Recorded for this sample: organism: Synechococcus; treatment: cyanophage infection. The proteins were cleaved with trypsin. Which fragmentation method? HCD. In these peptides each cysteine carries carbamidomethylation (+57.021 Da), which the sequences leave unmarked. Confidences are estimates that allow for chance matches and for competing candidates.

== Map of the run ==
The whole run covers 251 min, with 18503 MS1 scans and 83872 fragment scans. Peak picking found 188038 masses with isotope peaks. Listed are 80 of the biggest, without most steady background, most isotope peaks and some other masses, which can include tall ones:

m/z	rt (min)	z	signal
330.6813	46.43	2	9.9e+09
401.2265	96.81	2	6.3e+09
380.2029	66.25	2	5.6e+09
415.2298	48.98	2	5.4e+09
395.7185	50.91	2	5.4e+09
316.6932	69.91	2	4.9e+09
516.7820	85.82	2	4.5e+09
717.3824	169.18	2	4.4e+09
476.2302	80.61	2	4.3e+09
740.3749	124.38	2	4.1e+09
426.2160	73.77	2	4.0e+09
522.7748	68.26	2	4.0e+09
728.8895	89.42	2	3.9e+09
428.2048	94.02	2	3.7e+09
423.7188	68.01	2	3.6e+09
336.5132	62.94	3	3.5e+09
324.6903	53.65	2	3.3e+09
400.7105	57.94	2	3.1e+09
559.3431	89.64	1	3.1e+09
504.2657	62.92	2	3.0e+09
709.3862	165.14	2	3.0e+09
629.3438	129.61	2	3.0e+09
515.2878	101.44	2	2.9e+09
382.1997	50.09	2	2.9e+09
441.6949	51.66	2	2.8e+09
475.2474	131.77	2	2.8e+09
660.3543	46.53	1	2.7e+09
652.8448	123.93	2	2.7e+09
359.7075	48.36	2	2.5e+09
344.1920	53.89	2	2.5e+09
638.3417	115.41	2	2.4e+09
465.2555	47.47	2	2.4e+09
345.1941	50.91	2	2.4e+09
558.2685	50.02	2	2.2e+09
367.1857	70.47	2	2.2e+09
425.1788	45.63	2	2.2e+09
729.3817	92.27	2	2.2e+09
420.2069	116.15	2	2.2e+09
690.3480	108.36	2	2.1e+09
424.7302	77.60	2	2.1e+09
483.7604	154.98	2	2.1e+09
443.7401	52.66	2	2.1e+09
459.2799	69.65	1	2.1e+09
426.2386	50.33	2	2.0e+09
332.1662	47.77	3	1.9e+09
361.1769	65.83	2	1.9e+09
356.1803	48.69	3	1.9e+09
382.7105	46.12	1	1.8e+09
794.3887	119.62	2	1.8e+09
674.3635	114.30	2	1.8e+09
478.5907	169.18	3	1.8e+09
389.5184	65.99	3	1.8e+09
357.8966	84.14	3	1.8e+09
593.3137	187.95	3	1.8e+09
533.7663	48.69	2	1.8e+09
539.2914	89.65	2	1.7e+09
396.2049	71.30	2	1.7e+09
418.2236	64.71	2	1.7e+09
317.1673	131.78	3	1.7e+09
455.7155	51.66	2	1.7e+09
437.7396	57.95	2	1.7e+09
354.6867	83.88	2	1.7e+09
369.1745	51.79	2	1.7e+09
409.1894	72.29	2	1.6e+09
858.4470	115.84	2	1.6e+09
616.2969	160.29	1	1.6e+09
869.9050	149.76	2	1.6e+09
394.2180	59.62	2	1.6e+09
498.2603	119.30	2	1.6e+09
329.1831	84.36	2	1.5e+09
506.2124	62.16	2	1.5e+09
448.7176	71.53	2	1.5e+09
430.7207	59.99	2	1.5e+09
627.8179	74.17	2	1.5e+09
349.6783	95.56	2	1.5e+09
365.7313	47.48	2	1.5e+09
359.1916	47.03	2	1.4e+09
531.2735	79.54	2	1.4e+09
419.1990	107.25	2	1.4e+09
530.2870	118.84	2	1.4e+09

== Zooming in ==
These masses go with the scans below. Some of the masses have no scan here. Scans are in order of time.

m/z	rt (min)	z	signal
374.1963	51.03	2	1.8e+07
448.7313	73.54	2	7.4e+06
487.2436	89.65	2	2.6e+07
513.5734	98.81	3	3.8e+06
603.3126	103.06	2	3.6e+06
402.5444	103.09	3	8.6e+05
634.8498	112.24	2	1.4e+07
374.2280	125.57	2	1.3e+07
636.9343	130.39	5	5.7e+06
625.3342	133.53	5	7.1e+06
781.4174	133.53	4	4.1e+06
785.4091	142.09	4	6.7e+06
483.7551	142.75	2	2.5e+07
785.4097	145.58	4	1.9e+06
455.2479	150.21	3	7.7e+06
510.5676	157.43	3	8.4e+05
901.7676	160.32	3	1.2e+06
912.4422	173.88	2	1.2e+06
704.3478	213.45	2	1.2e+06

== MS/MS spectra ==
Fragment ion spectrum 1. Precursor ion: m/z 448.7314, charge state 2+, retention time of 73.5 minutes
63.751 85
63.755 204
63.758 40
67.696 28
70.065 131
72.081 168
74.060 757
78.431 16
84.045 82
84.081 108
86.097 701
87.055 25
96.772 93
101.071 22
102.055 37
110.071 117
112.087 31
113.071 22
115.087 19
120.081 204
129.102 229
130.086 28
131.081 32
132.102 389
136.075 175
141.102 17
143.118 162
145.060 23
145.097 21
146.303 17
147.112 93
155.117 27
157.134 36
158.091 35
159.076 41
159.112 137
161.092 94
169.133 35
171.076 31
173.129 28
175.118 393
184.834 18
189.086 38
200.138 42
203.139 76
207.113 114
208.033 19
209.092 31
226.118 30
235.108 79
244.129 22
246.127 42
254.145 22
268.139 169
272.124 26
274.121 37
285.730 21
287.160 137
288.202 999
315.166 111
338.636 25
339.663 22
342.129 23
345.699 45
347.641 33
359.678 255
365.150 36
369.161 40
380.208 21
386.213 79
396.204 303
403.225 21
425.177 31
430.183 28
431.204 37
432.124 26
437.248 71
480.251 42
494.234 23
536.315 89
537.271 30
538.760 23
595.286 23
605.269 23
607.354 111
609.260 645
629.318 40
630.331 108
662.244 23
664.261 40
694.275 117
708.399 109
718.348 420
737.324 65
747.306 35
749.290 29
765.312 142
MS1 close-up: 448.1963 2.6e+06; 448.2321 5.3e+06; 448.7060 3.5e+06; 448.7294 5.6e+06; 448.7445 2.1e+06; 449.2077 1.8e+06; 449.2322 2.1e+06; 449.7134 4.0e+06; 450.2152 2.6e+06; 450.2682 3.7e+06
Peptide matches:
#1 (pyro)-QRPEDIR [85%]
Matched peaks:
Imm-P 70.065
a1 84.045
Imm-L/I 86.097
Imm-Q 101.071
Imm-E 102.055
Imm-R-NH3 112.087
y1-NH3 158.091
y1 175.118
b2 268.139
y2 288.202
y5 2+ 315.166
internal PED 342.129
y3 403.225
b4 494.234
b5 609.260
y5 629.318

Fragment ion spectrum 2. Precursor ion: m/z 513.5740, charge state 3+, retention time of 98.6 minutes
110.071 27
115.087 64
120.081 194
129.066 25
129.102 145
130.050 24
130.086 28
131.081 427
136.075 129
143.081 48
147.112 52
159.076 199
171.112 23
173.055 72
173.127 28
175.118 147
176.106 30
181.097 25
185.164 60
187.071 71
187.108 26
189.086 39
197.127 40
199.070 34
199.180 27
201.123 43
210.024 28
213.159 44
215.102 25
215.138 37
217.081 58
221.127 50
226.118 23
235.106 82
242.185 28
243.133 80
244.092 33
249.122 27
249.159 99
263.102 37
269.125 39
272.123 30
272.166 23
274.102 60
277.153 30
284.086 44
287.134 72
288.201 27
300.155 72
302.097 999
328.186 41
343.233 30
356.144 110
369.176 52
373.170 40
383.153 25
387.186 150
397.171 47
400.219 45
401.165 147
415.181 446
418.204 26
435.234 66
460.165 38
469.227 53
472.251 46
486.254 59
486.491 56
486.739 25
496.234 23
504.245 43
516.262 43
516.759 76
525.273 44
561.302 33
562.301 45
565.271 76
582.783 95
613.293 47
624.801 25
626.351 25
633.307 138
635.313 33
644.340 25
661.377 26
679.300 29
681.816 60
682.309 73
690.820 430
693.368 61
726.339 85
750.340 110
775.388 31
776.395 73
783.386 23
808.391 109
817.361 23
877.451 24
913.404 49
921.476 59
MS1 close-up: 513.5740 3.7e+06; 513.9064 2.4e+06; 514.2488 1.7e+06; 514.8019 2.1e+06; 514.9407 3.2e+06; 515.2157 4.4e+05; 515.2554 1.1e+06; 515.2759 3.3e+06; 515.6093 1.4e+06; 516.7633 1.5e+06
Peptide matches:
#1 SADTDQIDKFNER [99%]
Matched peaks:
Imm-F 120.081
a2 131.081
b2 159.076
y1 175.118
b3 274.102
y2-NH3 287.134
y3 418.204
internal DTDQ 460.165
y8-H2O 2+ 516.262
y8-NH3 2+ 516.759
y8 2+ 525.273
y4 565.271
y9 2+ 582.783
y10 2+ 633.307
y11-H2O 2+ 681.816
y11-NH3 2+ 682.309
y11 2+ 690.820
y5 693.368
y12 2+ 726.339
y6 808.391
y7 921.476

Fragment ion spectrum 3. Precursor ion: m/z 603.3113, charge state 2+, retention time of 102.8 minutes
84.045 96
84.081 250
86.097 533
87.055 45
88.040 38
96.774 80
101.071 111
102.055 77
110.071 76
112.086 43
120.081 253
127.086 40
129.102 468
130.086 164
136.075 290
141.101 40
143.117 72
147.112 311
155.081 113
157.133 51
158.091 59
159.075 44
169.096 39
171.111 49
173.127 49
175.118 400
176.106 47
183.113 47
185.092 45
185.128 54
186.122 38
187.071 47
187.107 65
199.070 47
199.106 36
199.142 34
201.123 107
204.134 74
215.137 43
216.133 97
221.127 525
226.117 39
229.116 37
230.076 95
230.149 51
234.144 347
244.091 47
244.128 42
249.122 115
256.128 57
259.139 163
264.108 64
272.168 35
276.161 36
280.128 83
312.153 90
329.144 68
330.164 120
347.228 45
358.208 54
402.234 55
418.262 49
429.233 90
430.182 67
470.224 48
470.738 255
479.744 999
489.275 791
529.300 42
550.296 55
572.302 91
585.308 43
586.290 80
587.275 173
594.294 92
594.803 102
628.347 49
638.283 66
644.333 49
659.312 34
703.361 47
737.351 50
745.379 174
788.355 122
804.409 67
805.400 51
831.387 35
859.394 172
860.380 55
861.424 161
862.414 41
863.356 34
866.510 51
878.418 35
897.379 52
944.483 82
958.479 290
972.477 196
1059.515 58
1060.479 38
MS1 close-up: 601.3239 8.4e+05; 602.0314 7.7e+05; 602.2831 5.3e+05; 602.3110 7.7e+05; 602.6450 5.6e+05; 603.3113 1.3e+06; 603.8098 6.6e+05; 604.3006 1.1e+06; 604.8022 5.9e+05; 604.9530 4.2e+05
Peptide matches:
#1 RLEEMEALSK [99%]
Matched peaks:
Imm-E-H2O 84.045
Imm-K-NH3 84.081
Imm-L/I 86.097
Imm-E 102.055
Imm-R-NH3 112.086
y1-H2O 129.102
y1-NH3 130.086
y1 147.112
y2-H2O 216.133
y2 234.144
b5 2+ 330.164
y3 347.228
y4 418.262
y5-H2O 529.300
parent-NH3 2+ 594.803
b5 659.312
b6 788.355
b7 859.394
a8 944.483
b8 972.477
b9 1059.515
Likely also present: TFPGTVDSPGTK, 2+, precursor 603.80. Ions: b2 249.122, y4 402.234, y7 703.361, y8 804.409, y9 861.424, y10 958.479

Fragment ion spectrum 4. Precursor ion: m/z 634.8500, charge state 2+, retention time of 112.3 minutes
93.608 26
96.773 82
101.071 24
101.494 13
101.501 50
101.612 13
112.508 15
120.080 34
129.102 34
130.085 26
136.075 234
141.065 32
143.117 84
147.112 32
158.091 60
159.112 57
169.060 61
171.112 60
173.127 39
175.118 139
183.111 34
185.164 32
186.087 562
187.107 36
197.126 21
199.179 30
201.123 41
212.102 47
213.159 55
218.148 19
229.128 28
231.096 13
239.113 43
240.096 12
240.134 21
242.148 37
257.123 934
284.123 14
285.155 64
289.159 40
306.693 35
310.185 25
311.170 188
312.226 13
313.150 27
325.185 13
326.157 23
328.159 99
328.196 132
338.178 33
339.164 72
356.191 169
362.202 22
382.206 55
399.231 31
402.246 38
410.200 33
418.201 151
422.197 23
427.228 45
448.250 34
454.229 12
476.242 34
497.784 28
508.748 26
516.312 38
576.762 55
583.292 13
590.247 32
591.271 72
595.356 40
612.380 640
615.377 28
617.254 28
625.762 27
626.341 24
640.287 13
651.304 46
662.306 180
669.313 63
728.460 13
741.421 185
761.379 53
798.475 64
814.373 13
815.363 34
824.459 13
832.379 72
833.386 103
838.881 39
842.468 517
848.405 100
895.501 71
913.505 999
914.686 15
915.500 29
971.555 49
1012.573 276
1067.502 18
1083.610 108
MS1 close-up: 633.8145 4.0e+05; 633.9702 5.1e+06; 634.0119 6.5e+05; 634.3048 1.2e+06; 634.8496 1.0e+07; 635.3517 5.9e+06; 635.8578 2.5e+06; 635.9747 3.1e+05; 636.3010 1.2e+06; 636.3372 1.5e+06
Peptide matches:
#1 ANAVATEPILNR [99%]
Matched peaks:
internal AV-CO 143.117
a2 158.091
b2-NH3 169.060
internal AV 171.112
y1 175.118
b2 186.087
a3 229.128
internal TE 231.096
b3-H2O 239.113
b3-NH3 240.096
internal AVA 242.148
b3 257.123
internal NAV 285.155
y2 289.159
a4 328.196
b4-H2O 338.178
b4-NH3 339.164
b4 356.191
a5 399.231
y3 402.246
b5-NH3 410.200
b5 427.228
y8-H2O 2+ 448.250
y9-H2O 2+ 497.784
y5-NH3 595.356
y5 612.380
parent-NH3 2+ 626.341
b7-NH3 640.287
y6 741.421
y7-H2O 824.459
y7 842.468
y8-H2O 895.501
y8 913.505
y9 1012.573
y10 1083.610

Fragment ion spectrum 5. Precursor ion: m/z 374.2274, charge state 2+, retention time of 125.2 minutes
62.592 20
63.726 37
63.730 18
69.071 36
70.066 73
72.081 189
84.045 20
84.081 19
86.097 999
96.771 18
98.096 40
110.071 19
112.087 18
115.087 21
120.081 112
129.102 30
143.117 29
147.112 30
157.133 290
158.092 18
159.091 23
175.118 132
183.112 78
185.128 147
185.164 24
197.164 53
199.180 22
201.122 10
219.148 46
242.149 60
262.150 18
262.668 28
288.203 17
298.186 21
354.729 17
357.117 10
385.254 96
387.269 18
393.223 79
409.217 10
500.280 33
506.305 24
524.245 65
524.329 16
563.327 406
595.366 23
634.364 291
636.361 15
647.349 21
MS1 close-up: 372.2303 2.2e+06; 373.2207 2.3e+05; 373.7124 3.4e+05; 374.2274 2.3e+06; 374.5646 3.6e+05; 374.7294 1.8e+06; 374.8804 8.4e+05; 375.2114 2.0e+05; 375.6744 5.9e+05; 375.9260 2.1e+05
Peptide matches:
#1 IAGLFAR [99%]
Matched peaks:
Imm-L/I 86.097
Imm-R-NH3 112.087
Imm-F 120.081
a2 157.133
y1-NH3 158.092
y1 175.118
b2 185.128
b3 242.149
y3 393.223
y4 506.305
y5 563.327
y6 634.364

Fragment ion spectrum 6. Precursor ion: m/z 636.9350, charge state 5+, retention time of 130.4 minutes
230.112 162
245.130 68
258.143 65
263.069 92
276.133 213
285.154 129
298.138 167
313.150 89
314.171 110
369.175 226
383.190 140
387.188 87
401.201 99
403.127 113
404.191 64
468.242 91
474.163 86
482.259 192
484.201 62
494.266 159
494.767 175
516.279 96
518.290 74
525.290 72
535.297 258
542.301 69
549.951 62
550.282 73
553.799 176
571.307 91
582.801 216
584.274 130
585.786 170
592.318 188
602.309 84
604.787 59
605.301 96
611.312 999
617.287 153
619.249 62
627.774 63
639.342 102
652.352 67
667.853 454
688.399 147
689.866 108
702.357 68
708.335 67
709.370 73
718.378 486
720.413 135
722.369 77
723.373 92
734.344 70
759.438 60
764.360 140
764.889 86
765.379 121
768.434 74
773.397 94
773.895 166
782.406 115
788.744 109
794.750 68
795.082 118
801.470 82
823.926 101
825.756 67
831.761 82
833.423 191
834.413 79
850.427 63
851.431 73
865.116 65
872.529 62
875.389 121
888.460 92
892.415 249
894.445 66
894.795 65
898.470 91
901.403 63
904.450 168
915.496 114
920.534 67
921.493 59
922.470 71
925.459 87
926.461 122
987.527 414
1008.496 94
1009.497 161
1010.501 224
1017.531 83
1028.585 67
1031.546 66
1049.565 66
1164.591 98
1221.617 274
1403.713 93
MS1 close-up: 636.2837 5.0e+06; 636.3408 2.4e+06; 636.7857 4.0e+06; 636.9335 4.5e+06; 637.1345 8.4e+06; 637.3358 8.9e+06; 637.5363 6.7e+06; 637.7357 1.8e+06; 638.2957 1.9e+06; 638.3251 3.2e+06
Peptide matches: no confident match

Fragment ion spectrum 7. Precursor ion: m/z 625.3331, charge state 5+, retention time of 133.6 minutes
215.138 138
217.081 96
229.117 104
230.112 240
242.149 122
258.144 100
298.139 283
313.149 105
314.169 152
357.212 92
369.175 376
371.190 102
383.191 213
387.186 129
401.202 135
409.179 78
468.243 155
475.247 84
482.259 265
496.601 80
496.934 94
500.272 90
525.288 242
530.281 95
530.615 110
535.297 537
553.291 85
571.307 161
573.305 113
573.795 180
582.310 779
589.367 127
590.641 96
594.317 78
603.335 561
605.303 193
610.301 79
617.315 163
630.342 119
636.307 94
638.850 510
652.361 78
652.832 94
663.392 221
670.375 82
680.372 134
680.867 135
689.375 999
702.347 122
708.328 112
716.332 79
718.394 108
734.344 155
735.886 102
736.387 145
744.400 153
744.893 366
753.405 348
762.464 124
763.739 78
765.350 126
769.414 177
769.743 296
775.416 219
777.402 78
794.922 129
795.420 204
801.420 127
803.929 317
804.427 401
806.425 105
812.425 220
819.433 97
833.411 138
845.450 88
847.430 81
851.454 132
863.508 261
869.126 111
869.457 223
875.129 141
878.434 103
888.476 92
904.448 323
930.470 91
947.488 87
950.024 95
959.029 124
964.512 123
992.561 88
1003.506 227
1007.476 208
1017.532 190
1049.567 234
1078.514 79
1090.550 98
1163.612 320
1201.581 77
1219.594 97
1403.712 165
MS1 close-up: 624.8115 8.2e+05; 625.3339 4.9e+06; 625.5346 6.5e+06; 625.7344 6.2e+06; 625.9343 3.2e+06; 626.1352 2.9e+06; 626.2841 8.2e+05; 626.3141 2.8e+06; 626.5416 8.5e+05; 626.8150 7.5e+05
Peptide matches:
#1 AIESVAVEPSHSPVITQTINGETVKPGPHK [99%]
Matched peaks:
internal IT 215.138
internal ES 217.081
internal VE 229.117
internal TQ 230.112
internal SVA 258.144
b3 314.169
internal SVAV 357.212
b4-H2O 383.191
internal ESVA 387.186
b4 401.202
internal PSHS 409.179
b5-H2O 482.259
b5 500.272
y10 2+ 525.288
y5 535.297
b6-H2O 553.291
b6 571.307
y11-H2O 2+ 573.305
y11-NH3 2+ 573.795
y11 2+ 582.310
internal PSHSPV 605.303
y12-NH3 2+ 630.342
y12 2+ 638.850
b7-H2O 652.361
b13 2+ 652.832
y6 663.392
b7 670.375
y13-H2O 2+ 680.372
y13-NH3 2+ 680.867
y13 2+ 689.375
y14-H2O 2+ 744.400
y14-NH3 2+ 744.893
y14 2+ 753.405
y7 762.464
y22 3+ 775.416
y15-H2O 2+ 794.922
y15-NH3 2+ 795.420
y15 2+ 803.929
y15 2+ 13C 804.427
y24 3+ 851.454
y8 863.508
y25 3+ 875.129
y18-NH3 2+ 950.024
y10 1049.567
y11 1163.612
b14 1403.712

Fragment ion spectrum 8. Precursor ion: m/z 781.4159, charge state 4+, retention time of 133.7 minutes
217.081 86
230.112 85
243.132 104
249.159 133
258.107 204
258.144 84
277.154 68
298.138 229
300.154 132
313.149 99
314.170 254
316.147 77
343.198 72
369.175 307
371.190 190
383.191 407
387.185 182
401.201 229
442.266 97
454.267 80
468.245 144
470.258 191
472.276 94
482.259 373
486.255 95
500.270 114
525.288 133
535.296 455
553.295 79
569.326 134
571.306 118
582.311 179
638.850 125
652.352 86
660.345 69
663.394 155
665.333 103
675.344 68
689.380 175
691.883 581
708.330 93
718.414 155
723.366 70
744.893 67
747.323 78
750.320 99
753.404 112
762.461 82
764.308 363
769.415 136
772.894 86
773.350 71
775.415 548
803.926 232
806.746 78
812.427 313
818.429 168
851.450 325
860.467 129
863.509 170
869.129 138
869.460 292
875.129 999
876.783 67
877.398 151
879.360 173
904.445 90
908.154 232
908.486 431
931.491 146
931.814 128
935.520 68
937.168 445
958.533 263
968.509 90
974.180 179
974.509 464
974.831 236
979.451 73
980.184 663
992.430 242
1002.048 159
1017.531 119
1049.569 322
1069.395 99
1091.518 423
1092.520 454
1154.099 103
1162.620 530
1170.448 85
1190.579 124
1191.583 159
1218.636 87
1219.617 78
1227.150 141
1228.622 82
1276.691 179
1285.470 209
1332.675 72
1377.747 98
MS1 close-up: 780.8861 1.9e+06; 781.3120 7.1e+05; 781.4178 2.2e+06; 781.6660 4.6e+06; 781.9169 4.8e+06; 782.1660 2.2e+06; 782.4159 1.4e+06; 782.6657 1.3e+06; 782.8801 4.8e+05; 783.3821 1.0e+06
Same neutral mass as scan 7, in a different charge state and at about the same time. Recurring here: that scan's y11 2+, y12 2+, y13 2+, y14 2+, y15 2+, y22 3+, y24 3+ and y25 3+.
Peptide matches:
#1 AIESVAVEPSHSPVITQTINGETVKPGPHK [99%]
Matched peaks:
internal ES 217.081
internal TQ 230.112
internal IE 243.132
internal SVA 258.144
internal ESV-H2O 298.138
internal AVE 300.154
b3 314.170
internal ESV 316.147
internal ITQ 343.198
b4-H2O 383.191
internal ESVA 387.185
b4 401.201
internal VITQ 442.266
a5 472.276
b5-H2O 482.259
b5 500.270
y10 2+ 525.288
y5 535.296
b6-H2O 553.295
b6 571.306
y11 2+ 582.311
y12 2+ 638.850
y6 663.394
y13 2+ 689.380
y14-NH3 2+ 744.893
y14 2+ 753.404
y7 762.461
y22 3+ 775.415
y15 2+ 803.926
y23 3+ 818.429
y24 3+ 851.450
y16 2+ 860.467
y8 863.509
y25 3+ 875.129
y26 3+ 908.154
y26 3+ 13C 908.486
y27 3+ 937.168
y18 2+ 958.533
y28 3+ 980.184
y19 2+ 1002.048
y10 1049.569
y22-NH3 2+ 1154.099
y22 2+ 1162.620
y23-NH3 2+ 1218.636
y23 2+ 1227.150
y12 1276.691
y13 1377.747

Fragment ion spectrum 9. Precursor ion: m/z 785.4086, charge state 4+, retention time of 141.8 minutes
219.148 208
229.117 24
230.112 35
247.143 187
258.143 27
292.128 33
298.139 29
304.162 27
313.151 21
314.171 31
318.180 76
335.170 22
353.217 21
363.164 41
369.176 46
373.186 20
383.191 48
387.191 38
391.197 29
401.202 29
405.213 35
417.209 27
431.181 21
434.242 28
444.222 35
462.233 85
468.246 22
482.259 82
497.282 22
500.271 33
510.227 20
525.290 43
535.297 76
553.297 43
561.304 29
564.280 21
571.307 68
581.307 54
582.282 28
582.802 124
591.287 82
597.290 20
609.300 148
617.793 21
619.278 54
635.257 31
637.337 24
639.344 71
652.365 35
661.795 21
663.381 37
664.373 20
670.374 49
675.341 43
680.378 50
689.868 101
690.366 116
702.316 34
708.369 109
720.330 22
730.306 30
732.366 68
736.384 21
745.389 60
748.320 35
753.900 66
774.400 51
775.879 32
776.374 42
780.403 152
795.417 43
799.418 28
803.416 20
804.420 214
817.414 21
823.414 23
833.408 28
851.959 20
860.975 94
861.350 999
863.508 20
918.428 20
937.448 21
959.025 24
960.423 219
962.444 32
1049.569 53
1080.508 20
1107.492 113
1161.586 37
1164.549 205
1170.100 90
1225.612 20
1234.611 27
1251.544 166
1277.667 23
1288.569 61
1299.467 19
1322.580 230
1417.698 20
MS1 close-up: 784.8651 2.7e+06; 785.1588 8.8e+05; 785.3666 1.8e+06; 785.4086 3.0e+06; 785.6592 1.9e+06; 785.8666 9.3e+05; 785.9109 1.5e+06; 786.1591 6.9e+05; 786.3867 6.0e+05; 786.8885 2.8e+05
Peptide matches:
#1 AIESVAVEPSHSP(ox)VITQTINGETVKPGPHK [15%]
#2 AIESVAVEP(ox)SHSPVITQTINGETVKPGPHK [15%]
#3 AIESVAVEPSH(ox)SPVITQTINGETVKPGPHK [10%]
Matched peaks for the leading candidate:
b3 314.171
b4-H2O 383.191
b4 401.202
b5-H2O 482.259
b5 500.271
y10 2+ 525.290
y5 535.297
b6-H2O 553.297
b6 571.307
b7-H2O 652.365
b7 670.374
y13-H2O 2+ 680.378
y15-NH3 2+ 795.417
b8 799.418
y16-NH3 2+ 851.959
y8 863.508
y10 1049.569

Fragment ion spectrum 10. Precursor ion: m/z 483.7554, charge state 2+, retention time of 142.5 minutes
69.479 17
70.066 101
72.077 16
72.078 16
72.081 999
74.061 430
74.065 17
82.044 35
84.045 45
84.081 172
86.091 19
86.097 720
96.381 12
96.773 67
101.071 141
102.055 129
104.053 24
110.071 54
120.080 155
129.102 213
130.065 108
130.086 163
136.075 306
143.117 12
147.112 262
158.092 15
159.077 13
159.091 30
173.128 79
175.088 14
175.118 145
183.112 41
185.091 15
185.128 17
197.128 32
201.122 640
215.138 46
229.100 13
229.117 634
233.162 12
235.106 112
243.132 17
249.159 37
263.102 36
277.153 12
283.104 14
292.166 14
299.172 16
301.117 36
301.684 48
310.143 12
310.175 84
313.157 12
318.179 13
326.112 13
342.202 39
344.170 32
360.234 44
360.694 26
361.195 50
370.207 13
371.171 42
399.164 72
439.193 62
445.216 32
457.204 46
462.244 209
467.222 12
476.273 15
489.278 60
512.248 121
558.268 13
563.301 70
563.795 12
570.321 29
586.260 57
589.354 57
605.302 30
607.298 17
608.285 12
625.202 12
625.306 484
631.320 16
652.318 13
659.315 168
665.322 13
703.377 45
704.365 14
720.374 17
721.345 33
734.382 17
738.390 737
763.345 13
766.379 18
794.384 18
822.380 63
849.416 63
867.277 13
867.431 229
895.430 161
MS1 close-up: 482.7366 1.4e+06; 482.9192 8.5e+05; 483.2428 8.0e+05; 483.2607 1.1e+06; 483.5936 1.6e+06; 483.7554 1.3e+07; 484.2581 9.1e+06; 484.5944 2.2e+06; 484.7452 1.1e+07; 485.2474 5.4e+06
Peptide matches:
#1 VEIYTWR [99%]
Matched peaks:
Imm-V 72.081
Imm-T 74.061
Imm-E-H2O 84.045
Imm-L/I 86.097
Imm-E 102.055
Imm-Y 136.075
y1-NH3 158.092
Imm-W 159.091
y1 175.118
a2 201.122
internal EI-CO 215.138
b2 229.117
internal EI 243.132
internal IY-CO 249.159
internal IY 277.153
y4 2+ 313.157
b3 342.202
y2-NH3 344.170
y5-H2O 2+ 360.694
y2 361.195
y3-NH3 445.216
y3 462.244
y4-H2O 607.298
y4-NH3 608.285
y4 625.306
y5-H2O 720.374
y5 738.390
y6-H2O 849.416
y6 867.431

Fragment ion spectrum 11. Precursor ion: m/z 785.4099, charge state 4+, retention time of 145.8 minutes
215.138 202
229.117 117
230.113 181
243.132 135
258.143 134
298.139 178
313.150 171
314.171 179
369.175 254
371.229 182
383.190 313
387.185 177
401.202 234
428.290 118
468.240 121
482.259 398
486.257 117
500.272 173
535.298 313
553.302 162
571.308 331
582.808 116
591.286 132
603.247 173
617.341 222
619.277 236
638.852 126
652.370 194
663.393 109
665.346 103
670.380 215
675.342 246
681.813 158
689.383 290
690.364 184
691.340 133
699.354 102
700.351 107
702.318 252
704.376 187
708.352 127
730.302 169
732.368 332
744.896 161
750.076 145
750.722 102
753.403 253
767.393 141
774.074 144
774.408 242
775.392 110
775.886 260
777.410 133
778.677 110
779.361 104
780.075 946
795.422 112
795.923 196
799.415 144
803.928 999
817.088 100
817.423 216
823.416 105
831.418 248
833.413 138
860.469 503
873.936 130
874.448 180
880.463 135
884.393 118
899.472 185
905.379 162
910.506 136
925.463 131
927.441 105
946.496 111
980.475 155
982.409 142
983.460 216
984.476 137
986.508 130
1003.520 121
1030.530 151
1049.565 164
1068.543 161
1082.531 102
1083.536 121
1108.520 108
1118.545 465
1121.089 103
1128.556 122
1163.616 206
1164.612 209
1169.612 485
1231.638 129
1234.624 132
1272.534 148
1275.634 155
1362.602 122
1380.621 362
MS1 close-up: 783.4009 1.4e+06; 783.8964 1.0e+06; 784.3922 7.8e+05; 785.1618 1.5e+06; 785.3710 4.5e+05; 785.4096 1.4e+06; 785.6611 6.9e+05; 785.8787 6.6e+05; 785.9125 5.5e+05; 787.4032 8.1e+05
Peptide matches:
#1 AIESVAVEP(ox)SHSPVITQTINGETVKPGPHK [30%]
#2 AIESVAVEPSHSP(ox)VITQTINGETVKPGPHK [25%]
#3 AIESVAVEPSH(ox)SPVITQTINGETVKPGPHK [20%]
Matched peaks for the leading candidate:
internal SVA 258.143
b3 314.171
b4-H2O 383.190
internal ESVA 387.185
b4 401.202
b5-H2O 482.259
b5 500.272
y5 535.298
b6-H2O 553.302
b6 571.308
y12 2+ 638.852
b7-H2O 652.370
y6 663.393
b7 670.380
y13 2+ 689.383
y14-NH3 2+ 744.896
y14 2+ 753.403
y15-NH3 2+ 795.422
y15-NH3 2+ 13C 795.923
b8 799.415
y15 2+ 803.928
b16 2+ 817.423
y16 2+ 860.469
y25 3+ 880.463
y10 1049.565
b11-H2O 1118.545
y11 1163.616
y11 13C 1164.612

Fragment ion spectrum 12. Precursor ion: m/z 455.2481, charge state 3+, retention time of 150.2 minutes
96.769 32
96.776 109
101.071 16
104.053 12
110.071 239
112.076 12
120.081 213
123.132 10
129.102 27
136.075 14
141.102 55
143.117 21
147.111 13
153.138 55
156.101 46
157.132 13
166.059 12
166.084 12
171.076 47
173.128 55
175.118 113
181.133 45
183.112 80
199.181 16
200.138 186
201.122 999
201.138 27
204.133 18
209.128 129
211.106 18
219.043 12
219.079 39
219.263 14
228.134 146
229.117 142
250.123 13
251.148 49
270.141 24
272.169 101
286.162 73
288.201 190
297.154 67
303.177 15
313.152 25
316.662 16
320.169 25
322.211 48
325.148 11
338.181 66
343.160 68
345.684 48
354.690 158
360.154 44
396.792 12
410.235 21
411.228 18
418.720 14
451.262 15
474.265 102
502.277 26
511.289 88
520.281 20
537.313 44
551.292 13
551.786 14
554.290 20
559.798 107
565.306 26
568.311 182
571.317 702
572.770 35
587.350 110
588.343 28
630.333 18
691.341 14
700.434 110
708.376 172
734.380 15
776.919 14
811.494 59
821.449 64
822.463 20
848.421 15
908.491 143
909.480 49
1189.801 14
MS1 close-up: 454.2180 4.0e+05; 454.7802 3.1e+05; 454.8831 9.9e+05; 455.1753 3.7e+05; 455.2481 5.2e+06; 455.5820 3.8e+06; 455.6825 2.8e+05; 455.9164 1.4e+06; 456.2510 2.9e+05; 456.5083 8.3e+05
Peptide matches:
#1 DLNLSLHPGELR [99%]
Matched peaks:
Imm-H 110.071
y1 175.118
internal LN-CO 200.138
a2 201.122
y3 2+ 209.128
b2-H2O 211.106
internal LN 228.134
b2 229.117
internal LH 251.148
y5 2+ 286.162
y2 288.201
internal SLH-H2O 320.169
b3-H2O 325.148
internal SLH 338.181
b3 343.160
y6-H2O 2+ 345.684
y6 2+ 354.690
y7 2+ 411.228
internal LSLH 451.262
y4 474.265
y9 2+ 511.289
y5-NH3 554.290
y10-NH3 2+ 559.798
y10 2+ 568.311
y5 571.317
y6-NH3 691.341
y6 708.376
y7 821.449
y8 908.491

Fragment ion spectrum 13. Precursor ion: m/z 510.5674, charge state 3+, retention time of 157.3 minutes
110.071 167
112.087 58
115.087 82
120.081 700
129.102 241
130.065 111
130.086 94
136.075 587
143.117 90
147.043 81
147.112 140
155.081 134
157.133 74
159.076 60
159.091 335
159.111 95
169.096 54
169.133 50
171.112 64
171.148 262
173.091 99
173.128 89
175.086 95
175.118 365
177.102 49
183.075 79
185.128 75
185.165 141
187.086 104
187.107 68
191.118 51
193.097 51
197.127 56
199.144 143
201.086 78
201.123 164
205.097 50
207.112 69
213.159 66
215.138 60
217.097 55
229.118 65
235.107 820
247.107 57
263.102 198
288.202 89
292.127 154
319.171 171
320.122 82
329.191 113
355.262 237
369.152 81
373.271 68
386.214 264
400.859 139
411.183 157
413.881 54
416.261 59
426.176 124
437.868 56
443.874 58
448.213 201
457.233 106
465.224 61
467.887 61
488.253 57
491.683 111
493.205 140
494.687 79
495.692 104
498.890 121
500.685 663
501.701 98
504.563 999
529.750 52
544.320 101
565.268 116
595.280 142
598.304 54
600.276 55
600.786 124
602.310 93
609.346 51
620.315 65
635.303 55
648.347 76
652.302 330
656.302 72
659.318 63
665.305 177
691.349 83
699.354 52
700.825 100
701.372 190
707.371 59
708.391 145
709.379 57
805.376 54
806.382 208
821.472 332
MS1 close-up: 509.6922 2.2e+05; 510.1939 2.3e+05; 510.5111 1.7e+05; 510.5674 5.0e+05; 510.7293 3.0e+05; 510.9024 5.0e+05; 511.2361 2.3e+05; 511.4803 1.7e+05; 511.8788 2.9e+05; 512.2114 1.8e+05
Peptide matches:
#1 EAEAAEALYQQIR plus a calcium ion in place of two protons (+37.947 Da), site not determined [75%]
Matched peaks:
Imm-R-NH3 112.087
Imm-Y 136.075
a2 173.091
y1 175.118
b2-H2O 183.075
b2 201.086
y2 288.202
y10 3+ 400.859
y3 416.261
y11 3+ 443.874
parent-H2O 3+ 504.563
y8 2+ 529.750
y4 544.320
y9 2+ 565.268
y10 2+ 600.786
y11-H2O 2+ 656.302
y11 2+ 665.305
y12 2+ 700.825

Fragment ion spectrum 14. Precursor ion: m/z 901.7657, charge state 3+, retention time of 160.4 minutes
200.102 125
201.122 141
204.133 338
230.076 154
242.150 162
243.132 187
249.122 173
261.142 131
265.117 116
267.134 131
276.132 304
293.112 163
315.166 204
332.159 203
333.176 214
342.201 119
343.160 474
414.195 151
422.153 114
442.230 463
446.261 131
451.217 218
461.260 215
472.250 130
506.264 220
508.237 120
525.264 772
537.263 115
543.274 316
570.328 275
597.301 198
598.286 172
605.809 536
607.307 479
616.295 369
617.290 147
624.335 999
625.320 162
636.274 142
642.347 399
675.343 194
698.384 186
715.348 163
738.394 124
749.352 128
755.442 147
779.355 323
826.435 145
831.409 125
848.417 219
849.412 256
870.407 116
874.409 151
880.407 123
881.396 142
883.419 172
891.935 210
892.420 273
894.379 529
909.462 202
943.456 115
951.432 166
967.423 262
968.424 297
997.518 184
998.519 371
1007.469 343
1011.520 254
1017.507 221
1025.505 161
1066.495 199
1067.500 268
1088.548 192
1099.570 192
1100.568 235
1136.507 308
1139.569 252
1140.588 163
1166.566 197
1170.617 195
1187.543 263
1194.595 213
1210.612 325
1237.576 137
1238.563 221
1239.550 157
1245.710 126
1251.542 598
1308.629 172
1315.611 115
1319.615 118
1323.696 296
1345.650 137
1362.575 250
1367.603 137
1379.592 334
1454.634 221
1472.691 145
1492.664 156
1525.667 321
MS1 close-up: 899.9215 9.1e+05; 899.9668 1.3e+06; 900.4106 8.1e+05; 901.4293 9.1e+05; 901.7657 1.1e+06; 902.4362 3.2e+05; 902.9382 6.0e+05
Peptide matches:
#1 KAQEIQQNAQALQDELDGM(ox)EIEGK as its M+1 isotope [99%]
Matched peaks:
y2 204.133
y3-H2O 315.166
y3 333.176
internal AQEI 442.230
y4 446.261
b9 2+ 506.264
b5 570.328
b11-NH3 2+ 597.301
b11 2+ 605.809
b6 698.384
y7 779.355
b7 826.435
b15 2+ 848.417
y8 894.379
y9 1007.469
b9 1011.520
y10 1136.507
b10 1139.569
y11-CH4SO 1187.543
b11 1210.612
y11 1251.542
b12 1323.696
y12-NH3 1362.575
y12 1379.592
y13 1492.664

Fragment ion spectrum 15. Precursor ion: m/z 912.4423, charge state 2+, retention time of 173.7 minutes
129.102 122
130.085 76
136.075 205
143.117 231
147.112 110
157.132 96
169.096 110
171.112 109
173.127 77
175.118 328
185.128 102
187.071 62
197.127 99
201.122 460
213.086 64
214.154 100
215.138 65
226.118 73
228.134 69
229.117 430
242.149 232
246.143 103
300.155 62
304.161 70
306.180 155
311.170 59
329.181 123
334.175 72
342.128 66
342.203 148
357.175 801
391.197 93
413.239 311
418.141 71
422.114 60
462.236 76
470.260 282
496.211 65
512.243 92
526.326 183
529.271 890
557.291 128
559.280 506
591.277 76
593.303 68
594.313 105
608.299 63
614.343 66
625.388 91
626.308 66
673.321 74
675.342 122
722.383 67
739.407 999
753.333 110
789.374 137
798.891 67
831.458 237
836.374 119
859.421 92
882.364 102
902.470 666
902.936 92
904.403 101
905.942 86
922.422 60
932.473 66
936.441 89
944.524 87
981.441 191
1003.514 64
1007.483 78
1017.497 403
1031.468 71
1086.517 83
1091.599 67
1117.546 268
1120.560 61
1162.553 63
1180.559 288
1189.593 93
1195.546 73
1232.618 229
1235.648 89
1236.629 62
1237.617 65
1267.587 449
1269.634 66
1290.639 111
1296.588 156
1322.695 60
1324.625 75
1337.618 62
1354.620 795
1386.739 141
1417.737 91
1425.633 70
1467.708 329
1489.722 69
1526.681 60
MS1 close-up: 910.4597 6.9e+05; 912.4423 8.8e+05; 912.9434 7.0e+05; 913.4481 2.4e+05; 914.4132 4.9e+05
Peptide matches:
#1 DLQLSSYDYPLPQER [99%]
Matched peaks:
Imm-Y 136.075
y1 175.118
a2 201.122
internal LQ-CO 214.154
internal PQ 226.118
b2 229.117
internal LQ 242.149
y2 304.161
a3 329.181
b3 357.175
b4 470.260
y4-NH3 512.243
y4 529.271
b5 557.291
b6-H2O 626.308
y6-NH3 722.383
y6 739.407
b7-H2O 789.374
y7 902.470
b8-H2O 904.403
y8 1017.497
y9-H2O 1162.553
y9 1180.559
y10 1267.587
y11 1354.620
y12 1467.708

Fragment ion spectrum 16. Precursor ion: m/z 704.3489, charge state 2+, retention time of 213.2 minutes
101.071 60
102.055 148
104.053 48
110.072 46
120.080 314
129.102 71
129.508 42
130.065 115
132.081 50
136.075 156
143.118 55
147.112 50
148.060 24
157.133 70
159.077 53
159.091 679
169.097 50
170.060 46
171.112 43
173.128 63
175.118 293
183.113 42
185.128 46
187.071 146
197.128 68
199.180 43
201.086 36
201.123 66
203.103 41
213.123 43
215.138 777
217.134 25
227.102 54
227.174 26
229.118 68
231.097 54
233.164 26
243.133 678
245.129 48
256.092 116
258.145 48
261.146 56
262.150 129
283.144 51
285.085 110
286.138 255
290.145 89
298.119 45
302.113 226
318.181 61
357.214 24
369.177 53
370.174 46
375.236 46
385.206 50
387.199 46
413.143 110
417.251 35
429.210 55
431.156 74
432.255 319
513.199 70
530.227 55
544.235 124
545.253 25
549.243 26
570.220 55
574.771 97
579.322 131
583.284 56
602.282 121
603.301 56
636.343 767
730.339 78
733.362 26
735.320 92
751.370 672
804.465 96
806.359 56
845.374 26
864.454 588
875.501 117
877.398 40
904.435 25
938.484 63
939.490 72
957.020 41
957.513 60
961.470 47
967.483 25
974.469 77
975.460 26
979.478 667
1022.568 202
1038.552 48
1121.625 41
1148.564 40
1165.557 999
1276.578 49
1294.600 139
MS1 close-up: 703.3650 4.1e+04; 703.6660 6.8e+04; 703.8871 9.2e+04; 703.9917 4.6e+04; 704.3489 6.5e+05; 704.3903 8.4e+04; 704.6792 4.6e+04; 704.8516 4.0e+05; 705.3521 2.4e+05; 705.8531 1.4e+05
Peptide matches:
#1 IEWDLDGFGLSR [99%]
Matched peaks:
Imm-E 102.055
Imm-F 120.080
internal GL-CO 143.118
Imm-W 159.091
internal GL 171.112
internal LS-CO 173.128
y1 175.118
internal LS-H2O 183.113
internal LS 201.123
a2 215.138
internal DL 229.118
b2 243.133
internal GLS 258.145
y2 262.150
internal LDG 286.138
internal WD 302.113
internal FGL 318.181
y3 375.236
internal EWD-H2O 413.143
b3 429.210
internal EWD 431.156
y4 432.255
b4 544.235
y10-NH3 2+ 574.771
y5 579.322
y10 2+ 583.284
y6 636.343
y7-H2O 733.362
y7 751.370
y8 864.454
y9-H2O 961.470
y9 979.478
y10 1165.557
y11 1294.600

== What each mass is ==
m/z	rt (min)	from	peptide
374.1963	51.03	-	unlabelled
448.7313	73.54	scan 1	(pyro)-QRPEDIR
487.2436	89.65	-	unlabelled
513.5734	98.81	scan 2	SADTDQIDKFNER
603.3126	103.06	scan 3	RLEEMEALSK
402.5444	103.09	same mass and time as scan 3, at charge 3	RLEEMEALSK
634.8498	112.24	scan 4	ANAVATEPILNR
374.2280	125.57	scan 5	IAGLFAR
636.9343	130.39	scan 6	unlabelled
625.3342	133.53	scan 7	AIESVAVEPSHSPVITQTINGETVKPGPHK
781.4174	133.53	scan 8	AIESVAVEPSHSPVITQTINGETVKPGPHK
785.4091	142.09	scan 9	AIESVAVEPSHSP(ox)VITQTINGETVKPGPHK (only a guess)
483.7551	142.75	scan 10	VEIYTWR
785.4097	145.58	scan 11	AIESVAVEP(ox)SHSPVITQTINGETVKPGPHK (only a guess)
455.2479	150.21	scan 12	DLNLSLHPGELR
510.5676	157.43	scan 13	EAEAAEALYQQIR with a calcium ion in place of two protons (+37.947 Da) (unlocalised) (uncertain)
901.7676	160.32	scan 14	KAQEIQQNAQALQDELDGM(ox)EIEGK as its M+1 isotope
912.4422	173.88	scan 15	DLQLSSYDYPLPQER
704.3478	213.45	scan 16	IEWDLDGFGLSR